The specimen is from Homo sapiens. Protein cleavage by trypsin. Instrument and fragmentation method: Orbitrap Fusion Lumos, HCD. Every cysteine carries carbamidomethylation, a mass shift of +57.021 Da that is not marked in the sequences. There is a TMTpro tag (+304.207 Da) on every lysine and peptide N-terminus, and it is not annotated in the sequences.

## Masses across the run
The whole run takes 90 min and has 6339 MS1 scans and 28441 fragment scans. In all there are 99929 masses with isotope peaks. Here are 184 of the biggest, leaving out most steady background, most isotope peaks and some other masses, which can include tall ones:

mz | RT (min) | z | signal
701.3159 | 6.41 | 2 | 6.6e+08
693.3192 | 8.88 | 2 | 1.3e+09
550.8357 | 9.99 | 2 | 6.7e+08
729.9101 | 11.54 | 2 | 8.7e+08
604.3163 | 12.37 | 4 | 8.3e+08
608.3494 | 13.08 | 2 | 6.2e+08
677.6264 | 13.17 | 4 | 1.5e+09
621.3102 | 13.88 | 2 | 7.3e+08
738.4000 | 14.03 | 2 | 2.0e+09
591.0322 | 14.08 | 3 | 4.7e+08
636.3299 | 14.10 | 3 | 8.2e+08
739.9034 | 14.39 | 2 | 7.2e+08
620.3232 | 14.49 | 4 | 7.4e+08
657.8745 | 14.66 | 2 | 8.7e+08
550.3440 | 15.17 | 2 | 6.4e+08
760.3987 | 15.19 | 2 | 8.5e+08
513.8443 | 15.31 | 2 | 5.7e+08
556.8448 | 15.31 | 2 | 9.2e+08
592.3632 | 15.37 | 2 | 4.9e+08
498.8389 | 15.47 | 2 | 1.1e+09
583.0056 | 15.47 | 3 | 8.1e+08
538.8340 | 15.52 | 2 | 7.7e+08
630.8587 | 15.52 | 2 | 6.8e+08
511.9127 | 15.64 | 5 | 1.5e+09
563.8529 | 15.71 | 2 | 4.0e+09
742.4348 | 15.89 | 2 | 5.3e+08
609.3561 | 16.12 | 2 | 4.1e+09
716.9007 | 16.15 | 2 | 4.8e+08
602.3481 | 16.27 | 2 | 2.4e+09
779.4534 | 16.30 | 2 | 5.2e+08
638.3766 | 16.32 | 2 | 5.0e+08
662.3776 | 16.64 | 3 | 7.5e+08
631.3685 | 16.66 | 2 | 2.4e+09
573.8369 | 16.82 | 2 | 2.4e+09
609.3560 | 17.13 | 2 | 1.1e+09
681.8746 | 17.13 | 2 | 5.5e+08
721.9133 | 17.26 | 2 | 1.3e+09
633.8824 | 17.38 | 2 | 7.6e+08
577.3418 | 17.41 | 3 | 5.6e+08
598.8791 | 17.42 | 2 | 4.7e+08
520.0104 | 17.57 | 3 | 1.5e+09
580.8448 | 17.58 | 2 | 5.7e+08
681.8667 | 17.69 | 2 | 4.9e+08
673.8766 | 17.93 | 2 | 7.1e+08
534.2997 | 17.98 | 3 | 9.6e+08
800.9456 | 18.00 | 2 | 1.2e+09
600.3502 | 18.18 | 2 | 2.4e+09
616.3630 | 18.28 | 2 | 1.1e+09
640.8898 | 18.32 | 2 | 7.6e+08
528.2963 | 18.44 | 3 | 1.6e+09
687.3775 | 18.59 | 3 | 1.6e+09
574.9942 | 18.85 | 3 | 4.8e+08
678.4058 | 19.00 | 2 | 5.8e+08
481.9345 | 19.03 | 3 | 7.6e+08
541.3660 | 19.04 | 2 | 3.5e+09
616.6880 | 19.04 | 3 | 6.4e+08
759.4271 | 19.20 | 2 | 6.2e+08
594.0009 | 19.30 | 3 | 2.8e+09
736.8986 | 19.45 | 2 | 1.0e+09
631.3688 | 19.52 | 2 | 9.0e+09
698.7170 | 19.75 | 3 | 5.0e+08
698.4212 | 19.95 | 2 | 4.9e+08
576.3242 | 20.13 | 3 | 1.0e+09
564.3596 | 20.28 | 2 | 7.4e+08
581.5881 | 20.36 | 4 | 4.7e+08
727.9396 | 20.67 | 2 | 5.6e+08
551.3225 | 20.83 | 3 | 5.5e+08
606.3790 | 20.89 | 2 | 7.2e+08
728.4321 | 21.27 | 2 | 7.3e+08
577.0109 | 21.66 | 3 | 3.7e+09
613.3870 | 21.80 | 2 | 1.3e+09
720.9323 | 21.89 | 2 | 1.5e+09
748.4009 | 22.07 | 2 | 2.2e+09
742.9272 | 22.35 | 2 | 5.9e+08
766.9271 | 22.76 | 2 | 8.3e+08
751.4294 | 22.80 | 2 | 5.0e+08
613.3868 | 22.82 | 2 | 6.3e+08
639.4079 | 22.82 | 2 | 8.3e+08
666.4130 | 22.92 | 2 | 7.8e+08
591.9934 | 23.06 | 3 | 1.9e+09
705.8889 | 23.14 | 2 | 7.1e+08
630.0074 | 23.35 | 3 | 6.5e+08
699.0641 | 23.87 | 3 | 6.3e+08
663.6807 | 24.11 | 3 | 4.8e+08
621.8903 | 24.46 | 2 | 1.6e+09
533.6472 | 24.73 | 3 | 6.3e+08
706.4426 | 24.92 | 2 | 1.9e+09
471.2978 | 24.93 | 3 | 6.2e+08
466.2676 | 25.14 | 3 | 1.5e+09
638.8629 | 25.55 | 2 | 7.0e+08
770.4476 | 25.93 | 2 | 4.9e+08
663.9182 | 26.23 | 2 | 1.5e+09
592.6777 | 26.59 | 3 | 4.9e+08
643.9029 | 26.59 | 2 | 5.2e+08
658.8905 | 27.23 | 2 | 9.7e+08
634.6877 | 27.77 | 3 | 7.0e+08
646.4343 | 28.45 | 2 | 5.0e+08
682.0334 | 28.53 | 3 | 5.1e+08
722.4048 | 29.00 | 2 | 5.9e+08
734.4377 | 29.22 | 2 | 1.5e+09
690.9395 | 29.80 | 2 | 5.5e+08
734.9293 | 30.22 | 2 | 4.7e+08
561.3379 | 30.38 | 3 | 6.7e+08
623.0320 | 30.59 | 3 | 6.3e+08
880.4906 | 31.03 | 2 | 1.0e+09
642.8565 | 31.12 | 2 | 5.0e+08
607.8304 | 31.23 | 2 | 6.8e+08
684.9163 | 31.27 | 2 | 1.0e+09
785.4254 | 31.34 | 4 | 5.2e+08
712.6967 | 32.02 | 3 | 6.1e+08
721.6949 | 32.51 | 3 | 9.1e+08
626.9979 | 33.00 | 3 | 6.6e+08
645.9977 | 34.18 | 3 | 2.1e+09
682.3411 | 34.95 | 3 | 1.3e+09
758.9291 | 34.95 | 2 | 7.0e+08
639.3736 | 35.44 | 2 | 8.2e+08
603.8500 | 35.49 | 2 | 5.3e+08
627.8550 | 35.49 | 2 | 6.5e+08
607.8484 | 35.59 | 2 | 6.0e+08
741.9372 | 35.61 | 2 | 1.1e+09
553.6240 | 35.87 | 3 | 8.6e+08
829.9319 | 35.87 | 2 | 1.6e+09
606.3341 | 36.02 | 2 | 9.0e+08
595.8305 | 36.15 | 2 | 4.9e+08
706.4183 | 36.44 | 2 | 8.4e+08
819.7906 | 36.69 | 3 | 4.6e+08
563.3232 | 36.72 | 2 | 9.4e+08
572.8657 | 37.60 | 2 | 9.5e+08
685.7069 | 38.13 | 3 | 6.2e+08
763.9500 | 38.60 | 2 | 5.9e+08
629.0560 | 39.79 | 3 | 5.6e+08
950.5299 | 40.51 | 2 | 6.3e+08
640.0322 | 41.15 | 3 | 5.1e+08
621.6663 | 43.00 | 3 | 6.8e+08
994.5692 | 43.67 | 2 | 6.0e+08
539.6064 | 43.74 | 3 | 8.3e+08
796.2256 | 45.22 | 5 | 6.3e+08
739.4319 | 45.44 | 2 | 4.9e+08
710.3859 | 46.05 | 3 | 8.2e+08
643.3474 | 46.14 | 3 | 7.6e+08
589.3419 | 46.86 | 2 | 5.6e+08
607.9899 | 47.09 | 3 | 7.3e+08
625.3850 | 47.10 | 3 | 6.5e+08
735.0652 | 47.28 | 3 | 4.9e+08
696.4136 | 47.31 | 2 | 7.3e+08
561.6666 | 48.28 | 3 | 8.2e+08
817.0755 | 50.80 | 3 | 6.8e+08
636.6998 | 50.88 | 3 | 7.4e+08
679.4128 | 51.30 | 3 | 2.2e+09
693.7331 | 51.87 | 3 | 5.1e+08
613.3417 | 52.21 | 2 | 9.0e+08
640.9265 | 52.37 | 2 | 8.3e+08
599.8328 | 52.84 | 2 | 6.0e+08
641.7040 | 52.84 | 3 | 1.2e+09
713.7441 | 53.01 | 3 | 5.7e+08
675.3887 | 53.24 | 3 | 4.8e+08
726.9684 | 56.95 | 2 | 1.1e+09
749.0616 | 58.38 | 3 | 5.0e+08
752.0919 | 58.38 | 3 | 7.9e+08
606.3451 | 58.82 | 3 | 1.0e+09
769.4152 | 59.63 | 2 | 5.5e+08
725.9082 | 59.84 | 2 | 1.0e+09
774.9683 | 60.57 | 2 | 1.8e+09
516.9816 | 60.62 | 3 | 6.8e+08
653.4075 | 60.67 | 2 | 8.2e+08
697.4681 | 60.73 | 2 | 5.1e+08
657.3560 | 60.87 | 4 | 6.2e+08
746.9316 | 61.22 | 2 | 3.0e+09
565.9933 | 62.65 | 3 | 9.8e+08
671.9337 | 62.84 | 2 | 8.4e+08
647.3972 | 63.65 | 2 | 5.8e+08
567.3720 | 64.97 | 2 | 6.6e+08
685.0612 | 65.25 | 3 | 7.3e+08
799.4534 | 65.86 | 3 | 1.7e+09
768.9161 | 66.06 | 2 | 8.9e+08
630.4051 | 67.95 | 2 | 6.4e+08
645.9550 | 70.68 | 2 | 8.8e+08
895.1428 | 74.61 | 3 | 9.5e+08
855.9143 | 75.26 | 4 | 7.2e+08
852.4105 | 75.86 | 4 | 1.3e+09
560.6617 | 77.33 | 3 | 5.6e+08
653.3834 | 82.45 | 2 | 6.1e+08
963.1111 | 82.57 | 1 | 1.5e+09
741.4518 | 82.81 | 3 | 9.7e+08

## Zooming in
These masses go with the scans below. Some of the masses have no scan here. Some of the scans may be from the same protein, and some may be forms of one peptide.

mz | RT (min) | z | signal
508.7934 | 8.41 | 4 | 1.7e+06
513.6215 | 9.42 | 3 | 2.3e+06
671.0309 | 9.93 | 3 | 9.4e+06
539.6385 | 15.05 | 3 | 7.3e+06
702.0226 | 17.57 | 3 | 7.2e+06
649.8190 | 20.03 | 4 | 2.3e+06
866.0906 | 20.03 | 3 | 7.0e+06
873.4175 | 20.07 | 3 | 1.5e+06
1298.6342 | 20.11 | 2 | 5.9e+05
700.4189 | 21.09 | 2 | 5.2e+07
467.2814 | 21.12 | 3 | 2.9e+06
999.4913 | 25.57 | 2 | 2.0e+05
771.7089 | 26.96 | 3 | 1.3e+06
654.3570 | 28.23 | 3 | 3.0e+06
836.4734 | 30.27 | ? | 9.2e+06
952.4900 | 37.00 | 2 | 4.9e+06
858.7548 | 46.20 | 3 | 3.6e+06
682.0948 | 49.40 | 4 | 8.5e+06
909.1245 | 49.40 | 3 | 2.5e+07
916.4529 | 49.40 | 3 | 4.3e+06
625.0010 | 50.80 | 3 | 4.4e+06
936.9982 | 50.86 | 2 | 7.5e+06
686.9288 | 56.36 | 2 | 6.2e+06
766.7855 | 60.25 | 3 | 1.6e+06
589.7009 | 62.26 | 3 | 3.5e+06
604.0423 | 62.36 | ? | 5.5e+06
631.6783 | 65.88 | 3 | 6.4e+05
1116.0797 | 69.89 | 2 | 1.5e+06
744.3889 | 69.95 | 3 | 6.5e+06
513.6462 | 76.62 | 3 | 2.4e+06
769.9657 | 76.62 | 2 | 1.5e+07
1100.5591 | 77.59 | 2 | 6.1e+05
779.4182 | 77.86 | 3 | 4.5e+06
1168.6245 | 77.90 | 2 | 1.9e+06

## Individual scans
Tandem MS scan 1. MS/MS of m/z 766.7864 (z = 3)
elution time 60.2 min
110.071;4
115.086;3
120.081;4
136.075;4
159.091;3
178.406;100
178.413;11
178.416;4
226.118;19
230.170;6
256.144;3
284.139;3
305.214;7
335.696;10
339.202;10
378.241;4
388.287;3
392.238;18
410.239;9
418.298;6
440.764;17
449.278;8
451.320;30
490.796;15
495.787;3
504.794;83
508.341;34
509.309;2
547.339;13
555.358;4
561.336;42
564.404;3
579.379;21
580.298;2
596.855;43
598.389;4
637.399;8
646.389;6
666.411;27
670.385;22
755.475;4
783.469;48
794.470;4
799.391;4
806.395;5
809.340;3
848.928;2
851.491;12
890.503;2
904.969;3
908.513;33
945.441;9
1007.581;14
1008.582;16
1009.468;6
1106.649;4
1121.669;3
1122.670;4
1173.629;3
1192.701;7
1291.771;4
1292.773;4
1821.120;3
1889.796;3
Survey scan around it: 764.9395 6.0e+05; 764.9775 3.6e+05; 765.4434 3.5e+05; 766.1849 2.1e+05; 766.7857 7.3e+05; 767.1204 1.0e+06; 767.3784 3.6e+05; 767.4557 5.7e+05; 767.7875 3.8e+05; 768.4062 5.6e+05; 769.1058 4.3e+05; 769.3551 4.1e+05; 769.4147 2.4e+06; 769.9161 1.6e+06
Ion assignments:
m/z 451.32: y1
m/z 508.34: y2
m/z 579.38: y3
m/z 666.41: y4
m/z 794.47: y5
m/z 851.49: y6
m/z 908.51: y7
m/z 1007.58: y8
m/z 1106.65: y9
m/z 555.36: b2
m/z 670.39: b3
m/z 335.70: b3^2
m/z 783.47: b4
m/z 392.24: b4^2
m/z 440.76: b5^2
m/z 1008.58: b6
m/z 504.79: b6^2
m/z 1121.67: b7
m/z 561.34: b7^2
m/z 1192.70: b8
m/z 596.86: b8^2
m/z 1291.77: b9
m/z 646.39: b9^2
m/z 890.50: y7-H2O
m/z 495.79: b6-H2O^2
m/z 755.48: a4
m/z 226.12: internal PQ
m/z 339.20: internal LPQ
m/z 410.24: internal PQIA
m/z 509.31: internal PQIAV
m/z 110.07: immonium H
m/z 305.21: tag ion
m/z 1122.67: b7 iso1
m/z 1292.77: b9 iso1
Interpretation: HLDLPQIAVVGGQSAGK [very high]
Source protein: Dynamin-2 (DNM2, P50570)

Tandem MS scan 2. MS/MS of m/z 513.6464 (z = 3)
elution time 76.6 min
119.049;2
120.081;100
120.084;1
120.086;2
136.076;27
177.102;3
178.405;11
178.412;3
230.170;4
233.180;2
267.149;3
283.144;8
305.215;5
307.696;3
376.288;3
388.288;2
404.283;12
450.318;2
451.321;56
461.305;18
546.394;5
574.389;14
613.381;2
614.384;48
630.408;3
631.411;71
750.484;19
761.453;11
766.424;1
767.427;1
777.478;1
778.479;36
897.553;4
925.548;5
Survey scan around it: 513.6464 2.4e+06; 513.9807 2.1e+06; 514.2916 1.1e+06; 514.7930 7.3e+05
Ion assignments:
m/z 451.32: y1
m/z 614.38: y2
m/z 307.70: y2^2
m/z 761.45: y3
m/z 404.28: b1
m/z 461.31: b2
m/z 574.39: b3
m/z 631.41: b4
m/z 778.48: b5
m/z 925.55: b6
m/z 376.29: a1
m/z 546.39: a3
m/z 750.48: a5
m/z 897.55: a6
m/z 120.08: immonium F
m/z 136.08: immonium Y
m/z 305.22: tag ion
Interpretation: VGLGFFYK [very high]
Source protein: Calmodulin-regulated spectrin-associated protein 3 (CAMSAP3, Q9P1Y5)

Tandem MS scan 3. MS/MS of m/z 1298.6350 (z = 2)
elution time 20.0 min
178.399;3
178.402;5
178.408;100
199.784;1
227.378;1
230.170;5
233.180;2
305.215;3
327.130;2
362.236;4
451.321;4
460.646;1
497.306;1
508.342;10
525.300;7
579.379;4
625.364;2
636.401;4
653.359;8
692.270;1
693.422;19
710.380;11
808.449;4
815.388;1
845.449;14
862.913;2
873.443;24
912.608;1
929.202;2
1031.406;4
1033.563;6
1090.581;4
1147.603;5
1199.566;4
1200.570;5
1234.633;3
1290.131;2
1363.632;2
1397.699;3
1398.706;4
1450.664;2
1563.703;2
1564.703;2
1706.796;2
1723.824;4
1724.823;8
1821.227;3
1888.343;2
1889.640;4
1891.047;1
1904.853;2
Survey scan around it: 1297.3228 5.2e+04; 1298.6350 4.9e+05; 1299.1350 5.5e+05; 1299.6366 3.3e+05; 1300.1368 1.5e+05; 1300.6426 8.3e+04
Ion assignments:
m/z 451.32: y1
m/z 508.34: y2
m/z 579.38: y3
m/z 636.40: y4
m/z 693.42: y5
m/z 808.45: y6
m/z 1033.56: y8
m/z 1090.58: y9
m/z 1147.60: y10
m/z 1234.63: y11
m/z 1397.70: y12
m/z 1723.82: y16
m/z 362.24: b1
m/z 525.30: b2
m/z 653.36: b3
m/z 710.38: b4
m/z 873.44: b5
m/z 1199.57: b9
m/z 1563.70: b13
m/z 1706.80: y16-NH3
m/z 497.31: a2
m/z 625.36: a3
m/z 845.45: a5
m/z 1290.13: precursor-NH3^2
m/z 327.13: internal PGGD
m/z 305.22: tag ion
m/z 1200.57: b9 iso1
m/z 1398.71: y12 iso1
m/z 1564.70: b13 iso1
m/z 1724.82: y16 iso1
Interpretation: GYQGYPGGDYSGGPQDGGAGK [very high]
Source protein: AT-rich interactive domain-containing protein 1A (ARID1A, O14497)

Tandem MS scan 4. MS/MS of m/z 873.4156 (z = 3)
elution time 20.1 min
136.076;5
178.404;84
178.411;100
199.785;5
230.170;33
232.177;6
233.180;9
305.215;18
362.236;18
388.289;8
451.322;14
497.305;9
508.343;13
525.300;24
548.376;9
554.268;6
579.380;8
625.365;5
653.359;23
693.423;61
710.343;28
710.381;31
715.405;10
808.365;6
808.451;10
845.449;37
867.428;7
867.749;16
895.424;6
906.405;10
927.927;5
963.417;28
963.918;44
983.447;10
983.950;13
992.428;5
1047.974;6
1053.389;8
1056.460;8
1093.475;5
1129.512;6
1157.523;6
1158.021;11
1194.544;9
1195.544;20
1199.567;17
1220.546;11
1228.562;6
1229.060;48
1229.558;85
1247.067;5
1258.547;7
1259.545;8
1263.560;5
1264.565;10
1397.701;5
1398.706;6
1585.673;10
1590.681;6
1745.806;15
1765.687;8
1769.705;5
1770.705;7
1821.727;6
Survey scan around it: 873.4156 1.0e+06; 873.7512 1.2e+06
Ion assignments: -
Interpretation: no peptide assigned

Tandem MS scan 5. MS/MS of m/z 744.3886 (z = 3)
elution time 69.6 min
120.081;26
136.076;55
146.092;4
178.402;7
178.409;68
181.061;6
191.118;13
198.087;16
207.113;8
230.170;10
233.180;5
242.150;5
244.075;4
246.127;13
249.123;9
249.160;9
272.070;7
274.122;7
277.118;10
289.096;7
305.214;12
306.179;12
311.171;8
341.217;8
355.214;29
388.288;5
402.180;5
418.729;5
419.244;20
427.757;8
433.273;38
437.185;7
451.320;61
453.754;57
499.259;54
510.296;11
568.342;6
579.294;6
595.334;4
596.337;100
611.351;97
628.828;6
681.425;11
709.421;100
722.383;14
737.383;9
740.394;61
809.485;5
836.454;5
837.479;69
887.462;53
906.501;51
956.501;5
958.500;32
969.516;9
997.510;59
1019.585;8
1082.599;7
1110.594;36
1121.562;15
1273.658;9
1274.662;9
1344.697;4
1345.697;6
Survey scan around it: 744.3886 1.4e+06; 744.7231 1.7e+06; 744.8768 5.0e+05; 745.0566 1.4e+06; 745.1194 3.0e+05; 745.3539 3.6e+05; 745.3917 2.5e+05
Ion assignments:
m/z 451.32: y1
m/z 611.35: y2
m/z 306.18: y2^2
m/z 740.39: y3
m/z 887.46: y4
m/z 958.50: y5
m/z 1121.56: y6
m/z 433.27: b1
m/z 596.34: b2
m/z 709.42: b3
m/z 837.48: b4
m/z 997.51: b5
m/z 1110.59: b6
m/z 1273.66: b7
m/z 1344.70: b8
m/z 722.38: y3-H2O
m/z 568.34: a2
m/z 681.43: a3
m/z 809.49: a4
m/z 969.52: a5
m/z 1082.60: a6
m/z 242.15: internal IQ
m/z 246.13: internal CL-CO
m/z 249.12: internal FE-CO
m/z 274.12: internal CL
m/z 277.12: internal FE
m/z 289.10: internal QC
m/z 402.18: internal IQC
m/z 437.19: internal CLY
m/z 120.08: immonium F
m/z 136.08: immonium Y
m/z 305.21: tag ion
m/z 1274.66: b7 iso1
m/z 1345.70: b8 iso1
Interpretation: QYIQCLYAFECK [very high]
Source protein: AT-rich interactive domain-containing protein 1A (ARID1A, O14497)

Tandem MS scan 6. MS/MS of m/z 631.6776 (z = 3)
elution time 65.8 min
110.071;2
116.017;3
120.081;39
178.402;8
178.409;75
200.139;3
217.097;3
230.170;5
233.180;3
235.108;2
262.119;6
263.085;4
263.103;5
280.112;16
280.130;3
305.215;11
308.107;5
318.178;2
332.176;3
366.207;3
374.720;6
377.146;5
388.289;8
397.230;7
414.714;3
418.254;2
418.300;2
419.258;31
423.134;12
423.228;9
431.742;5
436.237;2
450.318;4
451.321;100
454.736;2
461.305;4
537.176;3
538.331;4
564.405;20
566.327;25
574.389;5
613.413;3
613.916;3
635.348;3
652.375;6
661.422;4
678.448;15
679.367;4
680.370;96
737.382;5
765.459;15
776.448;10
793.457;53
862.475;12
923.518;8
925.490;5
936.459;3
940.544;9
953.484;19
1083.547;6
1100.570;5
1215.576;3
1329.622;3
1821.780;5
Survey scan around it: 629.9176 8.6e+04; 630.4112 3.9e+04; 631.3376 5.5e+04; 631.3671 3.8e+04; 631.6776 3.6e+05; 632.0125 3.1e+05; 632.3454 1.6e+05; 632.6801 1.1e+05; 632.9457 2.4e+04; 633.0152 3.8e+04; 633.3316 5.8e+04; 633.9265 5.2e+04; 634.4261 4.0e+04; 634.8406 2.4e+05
Ion assignments:
m/z 451.32: y1
m/z 564.41: y2
m/z 678.45: y3
m/z 940.54: y5
m/z 419.26: b1
m/z 566.33: b2
m/z 680.37: b3
m/z 793.46: b4
m/z 953.48: b5
m/z 1215.58: b7
m/z 1329.62: b8
m/z 661.42: y3-NH3
m/z 776.45: y4-NH3
m/z 923.52: y5-NH3
m/z 1083.55: y6-NH3
m/z 936.46: b5-NH3
m/z 538.33: a2
m/z 652.38: a3
m/z 765.46: a4
m/z 925.49: a5
m/z 235.11: internal FD-CO
m/z 262.12: internal FN
m/z 263.10: internal FD
m/z 280.11: internal CF-CO
m/z 308.11: internal CF
m/z 377.15: internal FDN
m/z 423.13: internal CFD
m/z 537.18: internal CFDN
m/z 120.08: immonium F
m/z 305.22: tag ion
Interpretation: NFNICFDNIK [very high]
Source protein: CASP8-associated protein 2 (CASP8AP2, Q9UKL3)

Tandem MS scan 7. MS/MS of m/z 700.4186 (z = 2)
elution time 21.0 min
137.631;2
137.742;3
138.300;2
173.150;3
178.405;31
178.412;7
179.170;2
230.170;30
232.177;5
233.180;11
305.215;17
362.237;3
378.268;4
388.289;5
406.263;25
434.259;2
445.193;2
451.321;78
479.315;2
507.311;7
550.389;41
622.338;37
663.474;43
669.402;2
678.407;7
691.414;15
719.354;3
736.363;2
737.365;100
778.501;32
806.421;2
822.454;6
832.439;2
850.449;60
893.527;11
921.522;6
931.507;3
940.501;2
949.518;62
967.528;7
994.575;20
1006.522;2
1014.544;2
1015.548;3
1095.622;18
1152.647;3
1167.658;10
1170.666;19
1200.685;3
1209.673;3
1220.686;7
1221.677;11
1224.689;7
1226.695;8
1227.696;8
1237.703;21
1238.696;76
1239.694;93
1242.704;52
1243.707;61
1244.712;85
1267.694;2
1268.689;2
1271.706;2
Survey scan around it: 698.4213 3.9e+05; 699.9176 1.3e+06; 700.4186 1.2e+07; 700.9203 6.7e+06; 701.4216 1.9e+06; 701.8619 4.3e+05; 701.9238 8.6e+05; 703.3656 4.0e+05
Ion assignments:
m/z 451.32: y1
m/z 550.39: y2
m/z 663.47: y3
m/z 778.50: y4
m/z 893.53: y5
m/z 994.58: y6
m/z 406.26: b1
m/z 507.31: b2
m/z 622.34: b3
m/z 737.37: b4
m/z 850.45: b5
m/z 949.52: b6
m/z 719.35: b4-H2O
m/z 832.44: b5-H2O
m/z 931.51: b6-H2O
m/z 378.27: a1
m/z 479.32: a2
m/z 822.45: a5
m/z 921.52: a6
m/z 691.41: precursor-H2O^2
m/z 445.19: internal TDDI
m/z 305.22: tag ion
Interpretation: TTDDIVK [very high]
Source protein: Rab-like protein 6 (RABL6, Q3YEC7)

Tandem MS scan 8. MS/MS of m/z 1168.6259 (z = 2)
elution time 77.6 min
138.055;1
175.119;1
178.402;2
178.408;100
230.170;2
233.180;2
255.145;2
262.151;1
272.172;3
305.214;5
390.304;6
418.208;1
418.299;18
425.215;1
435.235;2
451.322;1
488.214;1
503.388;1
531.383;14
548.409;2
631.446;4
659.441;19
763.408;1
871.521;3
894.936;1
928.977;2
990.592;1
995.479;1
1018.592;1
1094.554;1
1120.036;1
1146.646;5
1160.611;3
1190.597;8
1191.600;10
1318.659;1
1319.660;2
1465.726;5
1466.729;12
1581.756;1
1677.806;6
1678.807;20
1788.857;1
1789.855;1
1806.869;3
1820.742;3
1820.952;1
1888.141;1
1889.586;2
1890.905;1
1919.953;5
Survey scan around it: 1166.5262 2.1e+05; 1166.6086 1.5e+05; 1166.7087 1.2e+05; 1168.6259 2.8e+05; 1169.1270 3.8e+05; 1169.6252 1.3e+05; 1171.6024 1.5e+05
Ion assignments:
m/z 175.12: y1
m/z 272.17: y2
m/z 435.24: y3
m/z 763.41: y6
m/z 1190.60: y10
m/z 1318.66: y11
m/z 1465.73: y12
m/z 1677.81: y14
m/z 418.30: b1
m/z 531.38: b2
m/z 659.44: b3
m/z 871.52: b5
m/z 1018.59: b6
m/z 1146.65: b7
m/z 255.15: y2-NH3
m/z 418.21: y3-NH3
m/z 390.30: a1
m/z 503.39: a2
m/z 631.45: a3
m/z 990.59: a6
m/z 488.21: internal QPDF
m/z 305.21: tag ion
m/z 1191.60: y10 iso1
m/z 1319.66: y11 iso1
Interpretation: LLQPDFQPVCASQLYPR [very high]
Source protein: Dynactin subunit 4 (DCTN4, Q9UJW0)

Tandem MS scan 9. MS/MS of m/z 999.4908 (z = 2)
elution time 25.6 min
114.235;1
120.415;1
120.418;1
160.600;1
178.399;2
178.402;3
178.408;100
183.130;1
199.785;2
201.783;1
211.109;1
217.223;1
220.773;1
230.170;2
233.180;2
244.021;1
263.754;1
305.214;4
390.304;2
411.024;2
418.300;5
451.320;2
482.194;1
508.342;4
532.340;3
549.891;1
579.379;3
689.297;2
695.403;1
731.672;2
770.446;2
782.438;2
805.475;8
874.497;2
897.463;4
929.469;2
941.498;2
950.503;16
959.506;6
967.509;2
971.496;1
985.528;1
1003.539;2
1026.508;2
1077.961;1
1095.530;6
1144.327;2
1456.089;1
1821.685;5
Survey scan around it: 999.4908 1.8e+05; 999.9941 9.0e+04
Ion assignments: -
Interpretation: unassigned

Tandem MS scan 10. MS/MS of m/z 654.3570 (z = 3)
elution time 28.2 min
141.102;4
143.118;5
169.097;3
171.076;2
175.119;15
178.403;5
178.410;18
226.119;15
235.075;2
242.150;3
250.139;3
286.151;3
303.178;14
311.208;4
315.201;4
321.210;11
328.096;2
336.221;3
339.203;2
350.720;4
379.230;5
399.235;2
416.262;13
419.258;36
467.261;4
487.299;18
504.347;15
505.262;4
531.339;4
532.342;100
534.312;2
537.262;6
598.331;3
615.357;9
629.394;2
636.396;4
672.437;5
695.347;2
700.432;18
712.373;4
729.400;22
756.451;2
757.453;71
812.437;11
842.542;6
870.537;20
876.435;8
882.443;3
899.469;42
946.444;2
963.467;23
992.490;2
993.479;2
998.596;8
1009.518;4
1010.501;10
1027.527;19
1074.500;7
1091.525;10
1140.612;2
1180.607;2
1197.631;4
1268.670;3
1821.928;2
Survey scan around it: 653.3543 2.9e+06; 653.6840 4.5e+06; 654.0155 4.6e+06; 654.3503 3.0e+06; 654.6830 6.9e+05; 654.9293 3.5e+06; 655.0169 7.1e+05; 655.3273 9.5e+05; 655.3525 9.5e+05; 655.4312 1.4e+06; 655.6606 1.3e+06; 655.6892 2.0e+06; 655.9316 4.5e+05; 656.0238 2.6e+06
Ion assignments:
m/z 175.12: y1
m/z 303.18: y2
m/z 416.26: y3
m/z 487.30: y4
m/z 615.36: y5
m/z 729.40: y6
m/z 876.44: y7
m/z 963.47: y8
m/z 1091.53: y9
m/z 419.26: b1
m/z 532.34: b2
m/z 629.39: b3
m/z 700.43: b4
m/z 757.45: b5
m/z 870.54: b6
m/z 998.60: b7
m/z 286.15: y2-NH3
m/z 399.24: y3-NH3
m/z 598.33: y5-NH3
m/z 712.37: y6-NH3
m/z 812.44: y7-CH4SO
m/z 899.47: y8-CH4SO
m/z 946.44: y8-NH3
m/z 1027.53: y9-CH4SO
m/z 1074.50: y9-NH3
m/z 537.26: y9-H2O^2
m/z 1140.61: y10-CH4SO
m/z 1197.63: y11-CH4SO
m/z 1268.67: y12-CH4SO
m/z 504.35: a2
m/z 672.44: a4
m/z 842.54: a6
m/z 141.10: internal PA-CO
m/z 169.10: internal PA
m/z 226.12: internal PAG
m/z 235.08: internal SM(ox)
m/z 242.15: internal LQ
m/z 339.20: internal IPAG
m/z 467.26: internal PAGLQ
Interpretation: NIPAGLQSM(ox)NQALQR [very high]
Source protein: Rab-like protein 6 (RABL6, Q3YEC7)

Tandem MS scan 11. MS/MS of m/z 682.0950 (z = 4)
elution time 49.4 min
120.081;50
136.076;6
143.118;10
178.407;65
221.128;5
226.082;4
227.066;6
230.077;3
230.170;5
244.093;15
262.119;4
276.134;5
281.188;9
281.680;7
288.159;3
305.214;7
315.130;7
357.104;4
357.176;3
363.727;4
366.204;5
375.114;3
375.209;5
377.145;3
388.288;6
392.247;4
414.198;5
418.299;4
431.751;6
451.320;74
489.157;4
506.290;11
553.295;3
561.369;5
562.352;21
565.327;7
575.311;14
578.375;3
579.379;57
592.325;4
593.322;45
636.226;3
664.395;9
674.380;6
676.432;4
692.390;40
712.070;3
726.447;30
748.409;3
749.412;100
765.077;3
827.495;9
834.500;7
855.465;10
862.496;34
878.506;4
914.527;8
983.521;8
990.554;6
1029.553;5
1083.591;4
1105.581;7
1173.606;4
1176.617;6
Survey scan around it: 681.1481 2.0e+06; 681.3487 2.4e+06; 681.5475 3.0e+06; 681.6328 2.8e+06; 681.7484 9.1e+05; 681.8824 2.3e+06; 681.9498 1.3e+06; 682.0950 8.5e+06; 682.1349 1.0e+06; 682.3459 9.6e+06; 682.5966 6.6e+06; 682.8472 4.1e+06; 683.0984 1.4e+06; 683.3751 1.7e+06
Ion assignments:
m/z 451.32: y1
m/z 579.38: y2
m/z 726.45: y3
m/z 363.73: y3^2
m/z 827.50: y4
m/z 914.53: y5
m/z 1029.55: y6
m/z 1173.61: y8
m/z 392.25: b1
m/z 506.29: b2
m/z 593.32: b3
m/z 692.39: b4
m/z 749.41: b5
m/z 862.50: b6
m/z 990.55: b7
m/z 1105.58: b8
m/z 1176.62: b9
m/z 561.37: y2-H2O
m/z 562.35: y2-NH3
m/z 281.68: y2-NH3^2
m/z 575.31: b3-H2O
m/z 674.38: b4-H2O
m/z 565.33: a3
m/z 664.40: a4
m/z 834.50: a6
m/z 230.08: internal ND
m/z 244.09: internal QD
m/z 262.12: internal FN
m/z 276.13: internal FQ
m/z 315.13: internal QDA
m/z 357.18: internal IQD
m/z 375.11: internal DGSD
m/z 377.15: internal FND
m/z 414.20: internal GIQD
m/z 120.08: immonium F
m/z 305.21: tag ion
Interpretation: SNSVGIQDAFNDGSDSTFQK [very high]
Source protein: AT-rich interactive domain-containing protein 1A (ARID1A, O14497)

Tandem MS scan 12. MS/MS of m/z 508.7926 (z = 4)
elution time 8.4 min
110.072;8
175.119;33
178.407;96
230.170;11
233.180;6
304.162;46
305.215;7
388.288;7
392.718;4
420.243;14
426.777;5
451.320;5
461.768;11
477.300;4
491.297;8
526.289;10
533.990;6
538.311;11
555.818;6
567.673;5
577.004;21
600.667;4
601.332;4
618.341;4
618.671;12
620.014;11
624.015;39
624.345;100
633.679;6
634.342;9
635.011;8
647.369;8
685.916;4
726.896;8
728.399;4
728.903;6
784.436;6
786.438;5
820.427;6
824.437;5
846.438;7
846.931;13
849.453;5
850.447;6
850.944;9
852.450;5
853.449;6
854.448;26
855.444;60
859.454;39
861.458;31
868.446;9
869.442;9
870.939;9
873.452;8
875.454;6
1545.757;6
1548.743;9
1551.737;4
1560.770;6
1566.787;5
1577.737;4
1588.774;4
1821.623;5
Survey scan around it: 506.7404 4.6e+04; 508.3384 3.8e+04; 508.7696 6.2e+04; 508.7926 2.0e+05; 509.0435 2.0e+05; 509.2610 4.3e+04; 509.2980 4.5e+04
Ion assignments:
m/z 175.12: y1
m/z 304.16: y2
m/z 461.77: y5^2
m/z 526.29: y6^2
m/z 538.31: y8^3
m/z 420.24: b1
m/z 426.78: b2^2
m/z 491.30: b3^2
m/z 555.82: b4^2
m/z 533.99: b6^3
m/z 577.00: b7^3
m/z 620.01: b8^3
m/z 305.22: tag ion
Interpretation: DKEEGKEER [very high]
Source protein: Rab-like protein 6 (RABL6, Q3YEC7)

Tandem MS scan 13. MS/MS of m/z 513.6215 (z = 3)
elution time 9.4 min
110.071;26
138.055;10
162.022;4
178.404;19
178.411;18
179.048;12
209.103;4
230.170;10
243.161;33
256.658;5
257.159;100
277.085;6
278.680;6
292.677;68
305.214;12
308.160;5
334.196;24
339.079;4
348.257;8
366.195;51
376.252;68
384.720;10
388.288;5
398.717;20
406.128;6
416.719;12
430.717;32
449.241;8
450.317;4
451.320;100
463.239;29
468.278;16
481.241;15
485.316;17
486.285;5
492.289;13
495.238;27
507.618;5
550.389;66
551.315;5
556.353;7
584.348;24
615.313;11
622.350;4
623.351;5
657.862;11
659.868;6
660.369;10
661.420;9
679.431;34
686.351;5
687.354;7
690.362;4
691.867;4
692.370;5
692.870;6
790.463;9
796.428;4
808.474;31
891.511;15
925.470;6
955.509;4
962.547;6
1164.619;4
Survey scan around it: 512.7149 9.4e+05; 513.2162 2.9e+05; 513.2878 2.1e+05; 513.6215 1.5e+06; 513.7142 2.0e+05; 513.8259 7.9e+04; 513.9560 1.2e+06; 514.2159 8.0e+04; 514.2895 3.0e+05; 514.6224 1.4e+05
Ion assignments:
m/z 451.32: y1
m/z 550.39: y2
m/z 679.43: y3
m/z 808.47: y4
m/z 661.42: y3-H2O
m/z 790.46: y4-H2O
m/z 551.32: y7-H2O^2
m/z 507.62: precursor-H2O^3
m/z 305.21: tag ion
Interpretation: DDVPEEVK [high]
Source protein: Mitochondrial tRNA methylthiotransferase CDK5RAP1 (CDK5RAP1, Q96SZ6)

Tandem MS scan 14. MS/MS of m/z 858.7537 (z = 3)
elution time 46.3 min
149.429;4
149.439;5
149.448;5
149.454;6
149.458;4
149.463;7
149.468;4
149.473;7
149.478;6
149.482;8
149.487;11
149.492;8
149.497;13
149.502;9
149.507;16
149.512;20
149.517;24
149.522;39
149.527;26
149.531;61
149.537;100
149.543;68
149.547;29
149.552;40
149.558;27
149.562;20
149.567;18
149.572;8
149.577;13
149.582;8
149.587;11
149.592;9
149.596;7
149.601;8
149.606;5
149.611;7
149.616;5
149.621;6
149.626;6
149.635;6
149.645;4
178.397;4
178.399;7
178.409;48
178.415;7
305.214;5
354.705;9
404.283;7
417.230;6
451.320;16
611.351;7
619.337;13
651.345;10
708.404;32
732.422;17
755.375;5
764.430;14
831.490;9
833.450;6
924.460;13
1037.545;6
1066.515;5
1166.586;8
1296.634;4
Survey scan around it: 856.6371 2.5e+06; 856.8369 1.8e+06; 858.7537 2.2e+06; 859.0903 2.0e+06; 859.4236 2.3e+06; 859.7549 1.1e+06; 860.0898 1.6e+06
Ion assignments:
m/z 451.32: y1
m/z 611.35: y2
m/z 708.40: y3
m/z 354.71: y3^2
m/z 1066.52: y6
m/z 404.28: b1
m/z 651.35: b3
m/z 764.43: b4
m/z 924.46: b5
m/z 1037.55: b6
m/z 1166.59: b7
m/z 305.21: tag ion
Interpretation: VSCLCLEENVENDPCK [high]
Source protein: Triple functional domain protein (TRIO, O75962)

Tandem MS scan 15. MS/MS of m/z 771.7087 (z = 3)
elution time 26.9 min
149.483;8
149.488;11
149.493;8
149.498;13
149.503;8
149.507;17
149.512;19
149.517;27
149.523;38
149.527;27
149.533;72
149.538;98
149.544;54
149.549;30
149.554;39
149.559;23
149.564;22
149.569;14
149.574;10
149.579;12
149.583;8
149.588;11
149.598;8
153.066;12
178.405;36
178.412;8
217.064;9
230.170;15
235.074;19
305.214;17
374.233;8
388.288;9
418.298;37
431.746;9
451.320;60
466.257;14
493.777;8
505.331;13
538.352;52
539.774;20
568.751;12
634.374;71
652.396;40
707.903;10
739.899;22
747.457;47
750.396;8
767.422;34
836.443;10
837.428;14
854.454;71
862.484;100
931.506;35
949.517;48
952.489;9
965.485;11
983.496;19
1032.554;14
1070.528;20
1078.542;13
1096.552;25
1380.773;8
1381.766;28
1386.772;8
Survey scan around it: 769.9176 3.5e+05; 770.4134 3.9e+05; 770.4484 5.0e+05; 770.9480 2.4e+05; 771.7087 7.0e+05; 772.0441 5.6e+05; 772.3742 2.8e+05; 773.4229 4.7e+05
Ion assignments:
m/z 451.32: y1
m/z 538.35: y2
m/z 652.40: y3
m/z 767.42: y4
m/z 854.45: y5
m/z 983.50: y6
m/z 1070.53: y7
m/z 418.30: b1
m/z 505.33: b2
m/z 634.37: b3
m/z 747.46: b4
m/z 862.48: b5
m/z 949.52: b6
m/z 1096.55: b7
m/z 750.40: y4-NH3
m/z 836.44: y5-H2O
m/z 837.43: y5-NH3
m/z 965.49: y6-H2O
m/z 931.51: b6-H2O
m/z 1032.55: b7-CH4SO
m/z 1078.54: b7-H2O
m/z 217.06: internal SM(ox)-H2O
m/z 235.07: internal SM(ox)
m/z 305.21: tag ion
Interpretation: ISELDSM(ox)M(ox)SESDNSK [very high]
Source protein: ORC ubiquitin ligase 1 (OBI1, Q5W0B1)

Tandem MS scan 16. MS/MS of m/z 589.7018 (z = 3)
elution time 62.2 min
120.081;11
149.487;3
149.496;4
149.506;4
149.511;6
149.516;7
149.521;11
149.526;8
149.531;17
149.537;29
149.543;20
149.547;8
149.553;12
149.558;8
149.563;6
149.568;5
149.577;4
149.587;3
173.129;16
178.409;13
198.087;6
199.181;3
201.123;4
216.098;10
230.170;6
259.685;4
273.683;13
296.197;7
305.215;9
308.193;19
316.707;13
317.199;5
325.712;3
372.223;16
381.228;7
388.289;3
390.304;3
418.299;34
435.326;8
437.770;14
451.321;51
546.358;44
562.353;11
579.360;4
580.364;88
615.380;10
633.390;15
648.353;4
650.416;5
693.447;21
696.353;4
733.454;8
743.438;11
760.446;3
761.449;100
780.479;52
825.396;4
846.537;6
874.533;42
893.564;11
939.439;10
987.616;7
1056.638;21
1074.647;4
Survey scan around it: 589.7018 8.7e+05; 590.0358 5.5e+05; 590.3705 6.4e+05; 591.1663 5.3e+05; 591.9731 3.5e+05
Ion assignments:
m/z 451.32: y1
m/z 580.36: y2
m/z 693.45: y3
m/z 780.48: y4
m/z 893.56: y5
m/z 418.30: b1
m/z 546.36: b2
m/z 633.39: b3
m/z 761.45: b4
m/z 874.53: b5
m/z 987.62: b6
m/z 1074.65: b7
m/z 562.35: y2-H2O
m/z 615.38: b3-H2O
m/z 743.44: b4-H2O
m/z 1056.64: b7-H2O
m/z 390.30: a1
m/z 733.45: a4
m/z 846.54: a5
m/z 173.13: internal LS-CO
m/z 198.09: internal QS-H2O
m/z 201.12: internal LS
m/z 216.10: internal QS
m/z 305.22: tag ion
Interpretation: LQSQLLSLEK [low]; else LQSQLLSIEK [low]
Source protein: Dynamin-2 (DNM2, P50570) (or a close relative)

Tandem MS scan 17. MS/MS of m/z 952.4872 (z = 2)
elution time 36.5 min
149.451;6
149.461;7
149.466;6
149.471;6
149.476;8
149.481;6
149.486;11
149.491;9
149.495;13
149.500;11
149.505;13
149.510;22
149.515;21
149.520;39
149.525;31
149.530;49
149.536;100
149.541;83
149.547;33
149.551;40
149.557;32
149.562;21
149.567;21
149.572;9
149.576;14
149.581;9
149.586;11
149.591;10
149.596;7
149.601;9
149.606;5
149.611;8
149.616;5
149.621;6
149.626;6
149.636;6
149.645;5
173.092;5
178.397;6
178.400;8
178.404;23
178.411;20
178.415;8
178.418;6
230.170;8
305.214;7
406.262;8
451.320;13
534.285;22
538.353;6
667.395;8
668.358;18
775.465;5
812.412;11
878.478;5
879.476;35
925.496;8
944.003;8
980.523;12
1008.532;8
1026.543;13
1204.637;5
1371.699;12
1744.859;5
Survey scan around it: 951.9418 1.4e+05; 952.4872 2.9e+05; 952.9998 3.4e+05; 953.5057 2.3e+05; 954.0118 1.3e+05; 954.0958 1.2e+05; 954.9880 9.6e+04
Ion assignments:
m/z 451.32: y1
m/z 534.29: b2
m/z 305.21: tag ion
Interpretation: NDPFVVDCSDK [low]
Source protein: AT-rich interactive domain-containing protein 1A (ARID1A, O14497), if the peptide is right

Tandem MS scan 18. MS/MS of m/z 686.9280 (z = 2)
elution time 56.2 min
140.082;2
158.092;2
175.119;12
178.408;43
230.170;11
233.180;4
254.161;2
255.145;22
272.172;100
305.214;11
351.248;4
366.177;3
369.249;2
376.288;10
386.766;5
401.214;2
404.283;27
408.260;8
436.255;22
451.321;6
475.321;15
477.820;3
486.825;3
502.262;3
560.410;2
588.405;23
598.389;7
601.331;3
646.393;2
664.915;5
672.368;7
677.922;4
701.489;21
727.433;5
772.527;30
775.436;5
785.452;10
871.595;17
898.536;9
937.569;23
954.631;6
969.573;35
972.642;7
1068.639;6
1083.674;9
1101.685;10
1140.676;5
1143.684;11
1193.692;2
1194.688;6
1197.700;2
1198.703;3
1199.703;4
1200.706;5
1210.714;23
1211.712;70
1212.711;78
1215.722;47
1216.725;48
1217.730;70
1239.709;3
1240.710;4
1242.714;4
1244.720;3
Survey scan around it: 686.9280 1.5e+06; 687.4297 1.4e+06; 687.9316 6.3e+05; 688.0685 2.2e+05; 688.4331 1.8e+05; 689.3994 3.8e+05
Ion assignments:
m/z 175.12: y1
m/z 272.17: y2
m/z 401.21: y3
m/z 502.26: y4
m/z 601.33: y5
m/z 672.37: y6
m/z 785.45: y7
m/z 898.54: y8
m/z 969.57: y9
m/z 404.28: b1
m/z 475.32: b2
m/z 588.41: b3
m/z 701.49: b4
m/z 772.53: b5
m/z 871.60: b6
m/z 972.64: b7
m/z 1101.69: b8
m/z 158.09: y1-NH3
m/z 254.16: y2-H2O
m/z 255.15: y2-NH3
m/z 954.63: b7-H2O
m/z 1083.67: b8-H2O
m/z 376.29: a1
m/z 560.41: a3
m/z 677.92: precursor-H2O^2
m/z 369.25: internal ALLA
m/z 305.21: tag ion
Interpretation: VALLAVTEPR [very high]
Source protein: CASP8-associated protein 2 (CASP8AP2, Q9UKL3)

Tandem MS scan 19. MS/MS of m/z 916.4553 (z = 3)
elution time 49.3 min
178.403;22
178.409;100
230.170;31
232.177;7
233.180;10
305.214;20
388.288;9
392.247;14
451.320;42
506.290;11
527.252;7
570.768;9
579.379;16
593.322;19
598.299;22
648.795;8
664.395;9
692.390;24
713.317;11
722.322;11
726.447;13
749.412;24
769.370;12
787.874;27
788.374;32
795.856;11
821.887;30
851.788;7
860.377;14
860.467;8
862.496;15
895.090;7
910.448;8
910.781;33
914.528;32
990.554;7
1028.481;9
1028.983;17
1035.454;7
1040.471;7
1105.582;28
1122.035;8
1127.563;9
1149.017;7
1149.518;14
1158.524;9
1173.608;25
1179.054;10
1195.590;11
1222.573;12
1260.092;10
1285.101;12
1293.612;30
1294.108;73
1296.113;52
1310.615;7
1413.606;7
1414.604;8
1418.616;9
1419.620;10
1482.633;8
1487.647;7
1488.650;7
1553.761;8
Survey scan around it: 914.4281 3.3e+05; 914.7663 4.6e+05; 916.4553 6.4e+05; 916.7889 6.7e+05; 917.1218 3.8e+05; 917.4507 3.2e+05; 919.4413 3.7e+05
Against scan 11, the neutral mass is about 21.99 Da heavier. Recurring here: scan 11's b6, b7, b8, y1, y2, y3, y5 and y8.
Ion assignments:
m/z 451.32: y1
m/z 579.38: y2
m/z 726.45: y3
m/z 914.53: y5
m/z 1173.61: y8
m/z 1310.62: y9
m/z 821.89: y12^2
m/z 1028.48: y16^2
m/z 392.25: b1
m/z 506.29: b2
m/z 593.32: b3
m/z 692.39: b4
m/z 749.41: b5
m/z 862.50: b6
m/z 990.55: b7
m/z 1105.58: b8
m/z 664.40: a4
m/z 910.45: precursor-H2O^3
m/z 910.78: precursor-NH3^3
m/z 305.21: tag ion
m/z 1028.98: y16^2 iso1
Interpretation: SNSVGIQDAFNDGSDSTFQK + a sodium ion in place of a proton (+21.982 Da) (site open) [high]
Source protein: AT-rich interactive domain-containing protein 1A (ARID1A, O14497)

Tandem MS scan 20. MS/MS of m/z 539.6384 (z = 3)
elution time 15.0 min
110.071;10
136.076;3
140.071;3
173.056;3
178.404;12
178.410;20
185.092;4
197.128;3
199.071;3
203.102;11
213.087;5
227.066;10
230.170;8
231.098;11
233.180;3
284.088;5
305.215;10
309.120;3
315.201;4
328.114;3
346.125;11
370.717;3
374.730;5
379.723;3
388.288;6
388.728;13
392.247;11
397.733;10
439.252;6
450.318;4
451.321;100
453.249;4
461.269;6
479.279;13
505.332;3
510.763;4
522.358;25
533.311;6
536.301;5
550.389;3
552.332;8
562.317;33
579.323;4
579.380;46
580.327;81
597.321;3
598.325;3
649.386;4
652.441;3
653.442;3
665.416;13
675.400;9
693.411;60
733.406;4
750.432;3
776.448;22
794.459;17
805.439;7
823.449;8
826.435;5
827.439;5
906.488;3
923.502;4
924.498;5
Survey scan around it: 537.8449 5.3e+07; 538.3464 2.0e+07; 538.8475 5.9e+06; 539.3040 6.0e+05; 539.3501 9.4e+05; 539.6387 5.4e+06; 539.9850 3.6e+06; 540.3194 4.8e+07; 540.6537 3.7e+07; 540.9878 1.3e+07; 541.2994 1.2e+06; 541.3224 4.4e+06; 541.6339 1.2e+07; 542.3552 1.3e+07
Ion assignments:
m/z 451.32: y1
m/z 522.36: y2
m/z 579.38: y3
m/z 823.45: y5
m/z 924.50: y6
m/z 392.25: b1
m/z 479.28: b2
m/z 580.33: b3
m/z 693.41: b4
m/z 794.46: b5
m/z 923.50: b6
m/z 505.33: y2-NH3
m/z 805.44: y5-H2O
m/z 906.49: y6-H2O
m/z 461.27: b2-H2O
m/z 562.32: b3-H2O
m/z 675.40: b4-H2O
m/z 776.45: b5-H2O
m/z 552.33: a3
m/z 665.42: a4
m/z 173.06: internal DG
m/z 203.10: internal TE-CO
m/z 213.09: internal TE-H2O
m/z 231.10: internal TE
m/z 328.11: internal TED-H2O
m/z 346.13: internal TED
m/z 305.22: tag ion
Interpretation: SSTLTEDGAK [very high]
Source protein: AT-rich interactive domain-containing protein 1A (ARID1A, O14497)

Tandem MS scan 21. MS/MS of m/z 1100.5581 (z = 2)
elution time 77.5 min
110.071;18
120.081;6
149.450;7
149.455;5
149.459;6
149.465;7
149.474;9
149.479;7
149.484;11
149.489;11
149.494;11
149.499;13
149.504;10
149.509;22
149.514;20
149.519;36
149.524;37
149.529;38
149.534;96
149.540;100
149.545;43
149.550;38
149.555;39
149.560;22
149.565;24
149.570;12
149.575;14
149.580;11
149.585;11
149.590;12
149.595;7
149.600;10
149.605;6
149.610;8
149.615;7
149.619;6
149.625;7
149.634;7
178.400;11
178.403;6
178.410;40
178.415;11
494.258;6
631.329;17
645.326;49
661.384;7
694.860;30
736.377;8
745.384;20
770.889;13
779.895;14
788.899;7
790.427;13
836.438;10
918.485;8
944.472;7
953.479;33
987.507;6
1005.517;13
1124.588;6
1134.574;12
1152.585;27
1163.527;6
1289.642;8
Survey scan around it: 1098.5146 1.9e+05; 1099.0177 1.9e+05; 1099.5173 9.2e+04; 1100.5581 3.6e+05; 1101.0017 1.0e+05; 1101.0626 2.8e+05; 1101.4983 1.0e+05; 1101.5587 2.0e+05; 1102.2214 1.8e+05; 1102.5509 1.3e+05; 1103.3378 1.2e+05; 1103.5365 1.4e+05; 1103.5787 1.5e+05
Ion assignments:
m/z 661.38: b3
m/z 790.43: b4
m/z 918.49: b5
m/z 1005.52: b6
m/z 1152.59: b7
m/z 1289.64: b8
m/z 645.33: b8^2
m/z 694.86: b9^2
m/z 745.38: b10^2
m/z 788.90: b11^2
m/z 953.48: b14^2
m/z 987.51: b6-H2O
m/z 1134.57: b7-H2O
m/z 736.38: b10-H2O^2
m/z 779.90: b11-H2O^2
m/z 836.44: b12-H2O^2
m/z 944.47: b14-H2O^2
m/z 1124.59: a7
m/z 110.07: immonium H
m/z 120.08: immonium F
Interpretation: NELEQSFHVTSLTDIY [very high]
Source protein: Beta-mannosidase (MANBA, O00462)

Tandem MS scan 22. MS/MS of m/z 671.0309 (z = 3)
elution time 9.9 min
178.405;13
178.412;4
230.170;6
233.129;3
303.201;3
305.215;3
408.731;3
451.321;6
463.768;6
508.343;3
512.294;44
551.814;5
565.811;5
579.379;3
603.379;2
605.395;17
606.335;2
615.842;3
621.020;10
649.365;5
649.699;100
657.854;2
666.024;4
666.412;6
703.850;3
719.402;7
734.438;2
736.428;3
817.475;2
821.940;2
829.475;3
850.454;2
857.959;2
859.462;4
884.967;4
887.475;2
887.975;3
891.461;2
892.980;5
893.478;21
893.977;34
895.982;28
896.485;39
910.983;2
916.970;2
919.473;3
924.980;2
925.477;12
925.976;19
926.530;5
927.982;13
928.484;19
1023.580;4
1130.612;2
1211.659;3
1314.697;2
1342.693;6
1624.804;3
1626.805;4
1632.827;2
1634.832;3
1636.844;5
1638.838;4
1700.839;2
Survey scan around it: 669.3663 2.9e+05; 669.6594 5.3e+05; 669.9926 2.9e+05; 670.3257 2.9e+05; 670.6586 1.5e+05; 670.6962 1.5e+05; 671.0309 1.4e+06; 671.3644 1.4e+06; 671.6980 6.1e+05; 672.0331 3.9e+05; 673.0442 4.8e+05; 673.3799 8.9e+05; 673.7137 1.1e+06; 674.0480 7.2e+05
Ion assignments:
m/z 451.32: y1
m/z 508.34: y2
m/z 605.40: y3
m/z 303.20: y3^2
m/z 734.44: y4
m/z 736.43: b4
m/z 1130.61: b8
m/z 565.81: b8^2
m/z 703.85: b10^2
m/z 817.48: y5-CH4SO
m/z 1211.66: y9-CH4SO
m/z 719.40: b4-NH3
m/z 408.73: b5-NH3^2
m/z 1342.69: b10-CH4SO
m/z 649.70: precursor-CH4SO^3
m/z 305.22: tag ion
Interpretation: SSTRPPAEM(ox)EPGK [high]
Source protein: Rab-like protein 6 (RABL6, Q3YEC7)

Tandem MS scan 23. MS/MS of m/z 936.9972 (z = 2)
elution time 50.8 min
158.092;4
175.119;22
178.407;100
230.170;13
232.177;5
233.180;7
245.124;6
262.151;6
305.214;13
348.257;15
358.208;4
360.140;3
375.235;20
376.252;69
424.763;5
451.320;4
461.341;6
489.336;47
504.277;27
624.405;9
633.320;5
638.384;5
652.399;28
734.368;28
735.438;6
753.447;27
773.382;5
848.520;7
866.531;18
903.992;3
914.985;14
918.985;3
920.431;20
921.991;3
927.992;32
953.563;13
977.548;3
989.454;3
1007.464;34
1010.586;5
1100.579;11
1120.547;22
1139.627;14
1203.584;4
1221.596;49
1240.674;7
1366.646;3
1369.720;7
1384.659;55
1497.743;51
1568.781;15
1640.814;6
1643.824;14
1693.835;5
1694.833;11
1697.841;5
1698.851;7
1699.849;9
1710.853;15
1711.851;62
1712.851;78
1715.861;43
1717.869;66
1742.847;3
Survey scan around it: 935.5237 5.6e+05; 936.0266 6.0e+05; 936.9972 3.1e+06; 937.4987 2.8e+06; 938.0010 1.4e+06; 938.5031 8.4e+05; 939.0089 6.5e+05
Ion assignments:
m/z 175.12: y1
m/z 262.15: y2
m/z 375.24: y3
m/z 504.28: y4
m/z 633.32: y5
m/z 734.37: y6
m/z 920.43: y8
m/z 1007.46: y9
m/z 1120.55: y10
m/z 1221.60: y11
m/z 1384.66: y12
m/z 1497.74: y13
m/z 376.25: b1
m/z 489.34: b2
m/z 652.40: b3
m/z 753.45: b4
m/z 866.53: b5
m/z 953.56: b6
m/z 1010.59: b7
m/z 1139.63: b8
m/z 1240.67: b9
m/z 1369.72: b10
m/z 158.09: y1-NH3
m/z 245.12: y2-NH3
m/z 358.21: y3-NH3
m/z 989.45: y9-H2O
m/z 1203.58: y11-H2O
m/z 1366.65: y12-H2O
m/z 735.44: b4-H2O
m/z 848.52: b5-H2O
m/z 348.26: a1
m/z 461.34: a2
m/z 624.41: a3
m/z 927.99: precursor-H2O^2
m/z 360.14: internal ETE
m/z 305.21: tag ion
Interpretation: ALYTLSGETEELSR [very high]
Source protein: Calmodulin-regulated spectrin-associated protein 3 (CAMSAP3, Q9P1Y5)

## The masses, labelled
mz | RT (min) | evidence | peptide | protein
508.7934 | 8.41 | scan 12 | DKEEGKEER | RABL6
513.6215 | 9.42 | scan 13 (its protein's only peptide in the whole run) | DDVPEEVK | CDK5RAP1 (rests on one peptide)
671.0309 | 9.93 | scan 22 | SSTRPPAEM(ox)EPGK | RABL6
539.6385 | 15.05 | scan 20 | SSTLTEDGAK | ARID1A
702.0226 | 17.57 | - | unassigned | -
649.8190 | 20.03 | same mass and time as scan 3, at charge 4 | GYQGYPGGDYSGGPQDGGAGK | ARID1A
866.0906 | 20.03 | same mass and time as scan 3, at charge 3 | GYQGYPGGDYSGGPQDGGAGK | ARID1A
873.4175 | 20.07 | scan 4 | unassigned | -
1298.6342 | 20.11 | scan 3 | GYQGYPGGDYSGGPQDGGAGK | ARID1A
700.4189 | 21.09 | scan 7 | TTDDIVK | RABL6
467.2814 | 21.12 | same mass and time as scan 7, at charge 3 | TTDDIVK | RABL6
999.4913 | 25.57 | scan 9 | unassigned | -
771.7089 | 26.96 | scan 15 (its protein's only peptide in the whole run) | ISELDSM(ox)M(ox)SESDNSK | OBI1 (rests on one peptide)
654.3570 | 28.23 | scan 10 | NIPAGLQSM(ox)NQALQR | RABL6
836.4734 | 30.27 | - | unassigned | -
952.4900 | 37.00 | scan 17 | NDPFVVDCSDK (uncertain) | ARID1A, if the peptide is right
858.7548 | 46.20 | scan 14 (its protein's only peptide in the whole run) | VSCLCLEENVENDPCK | TRIO (rests on one peptide)
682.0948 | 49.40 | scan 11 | SNSVGIQDAFNDGSDSTFQK | ARID1A
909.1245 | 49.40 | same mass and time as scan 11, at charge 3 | SNSVGIQDAFNDGSDSTFQK | ARID1A
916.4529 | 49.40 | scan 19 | SNSVGIQDAFNDGSDSTFQK, carrying a sodium ion in place of a proton (+21.982 Da) at an undetermined site | ARID1A
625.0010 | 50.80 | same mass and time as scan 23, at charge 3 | ALYTLSGETEELSR | CAMSAP3
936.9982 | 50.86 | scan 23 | ALYTLSGETEELSR | CAMSAP3
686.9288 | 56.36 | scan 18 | VALLAVTEPR | CASP8AP2
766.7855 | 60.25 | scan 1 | HLDLPQIAVVGGQSAGK | DNM2
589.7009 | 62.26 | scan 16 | LQSQLLSLEK (I or L uncertain) | DNM2 (or a close relative)
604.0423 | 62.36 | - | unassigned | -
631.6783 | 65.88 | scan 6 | NFNICFDNIK | CASP8AP2
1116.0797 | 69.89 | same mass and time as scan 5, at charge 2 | QYIQCLYAFECK | ARID1A
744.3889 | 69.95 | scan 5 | QYIQCLYAFECK | ARID1A
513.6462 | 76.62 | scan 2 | VGLGFFYK | CAMSAP3
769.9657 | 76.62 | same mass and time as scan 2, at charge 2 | VGLGFFYK | CAMSAP3
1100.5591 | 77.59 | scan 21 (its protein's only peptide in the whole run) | NELEQSFHVTSLTDIY | MANBA (rests on one peptide)
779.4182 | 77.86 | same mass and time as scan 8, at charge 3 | LLQPDFQPVCASQLYPR | DCTN4
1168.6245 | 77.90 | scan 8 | LLQPDFQPVCASQLYPR | DCTN4

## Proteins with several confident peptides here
- Scans 1 and 16: 2 peptides of Dynamin-2 (DNM2, P50570). These scans cover residues 28-44 and 300-309 of its 870 residues. 1 of the peptides could also come from a close relative.
- Scans 2 and 23: 2 peptides of Calmodulin-regulated spectrin-associated protein 3 (CAMSAP3, Q9P1Y5). These scans cover residues 883-890 and 1171-1184 of its 1249 residues.
- Scans 3, 5, 11, 19 and 20: 4 peptides of AT-rich interactive domain-containing protein 1A (ARID1A, O14497). These scans cover residues 307-327, 1095-1106, 1182-1201 and 1919-1928 of its 2285 residues. Scan 17 may belong here too.
- Scans 6 and 18: 2 peptides of CASP8-associated protein 2 (CASP8AP2, Q9UKL3). These scans cover residues 636-645 and 1236-1245 of its 1982 residues.
- Scans 7, 10, 12 and 22: 4 peptides of Rab-like protein 6 (RABL6, Q3YEC7). These scans cover residues 20-34, 89-95, 534-546 and 680-688 of its 729 residues.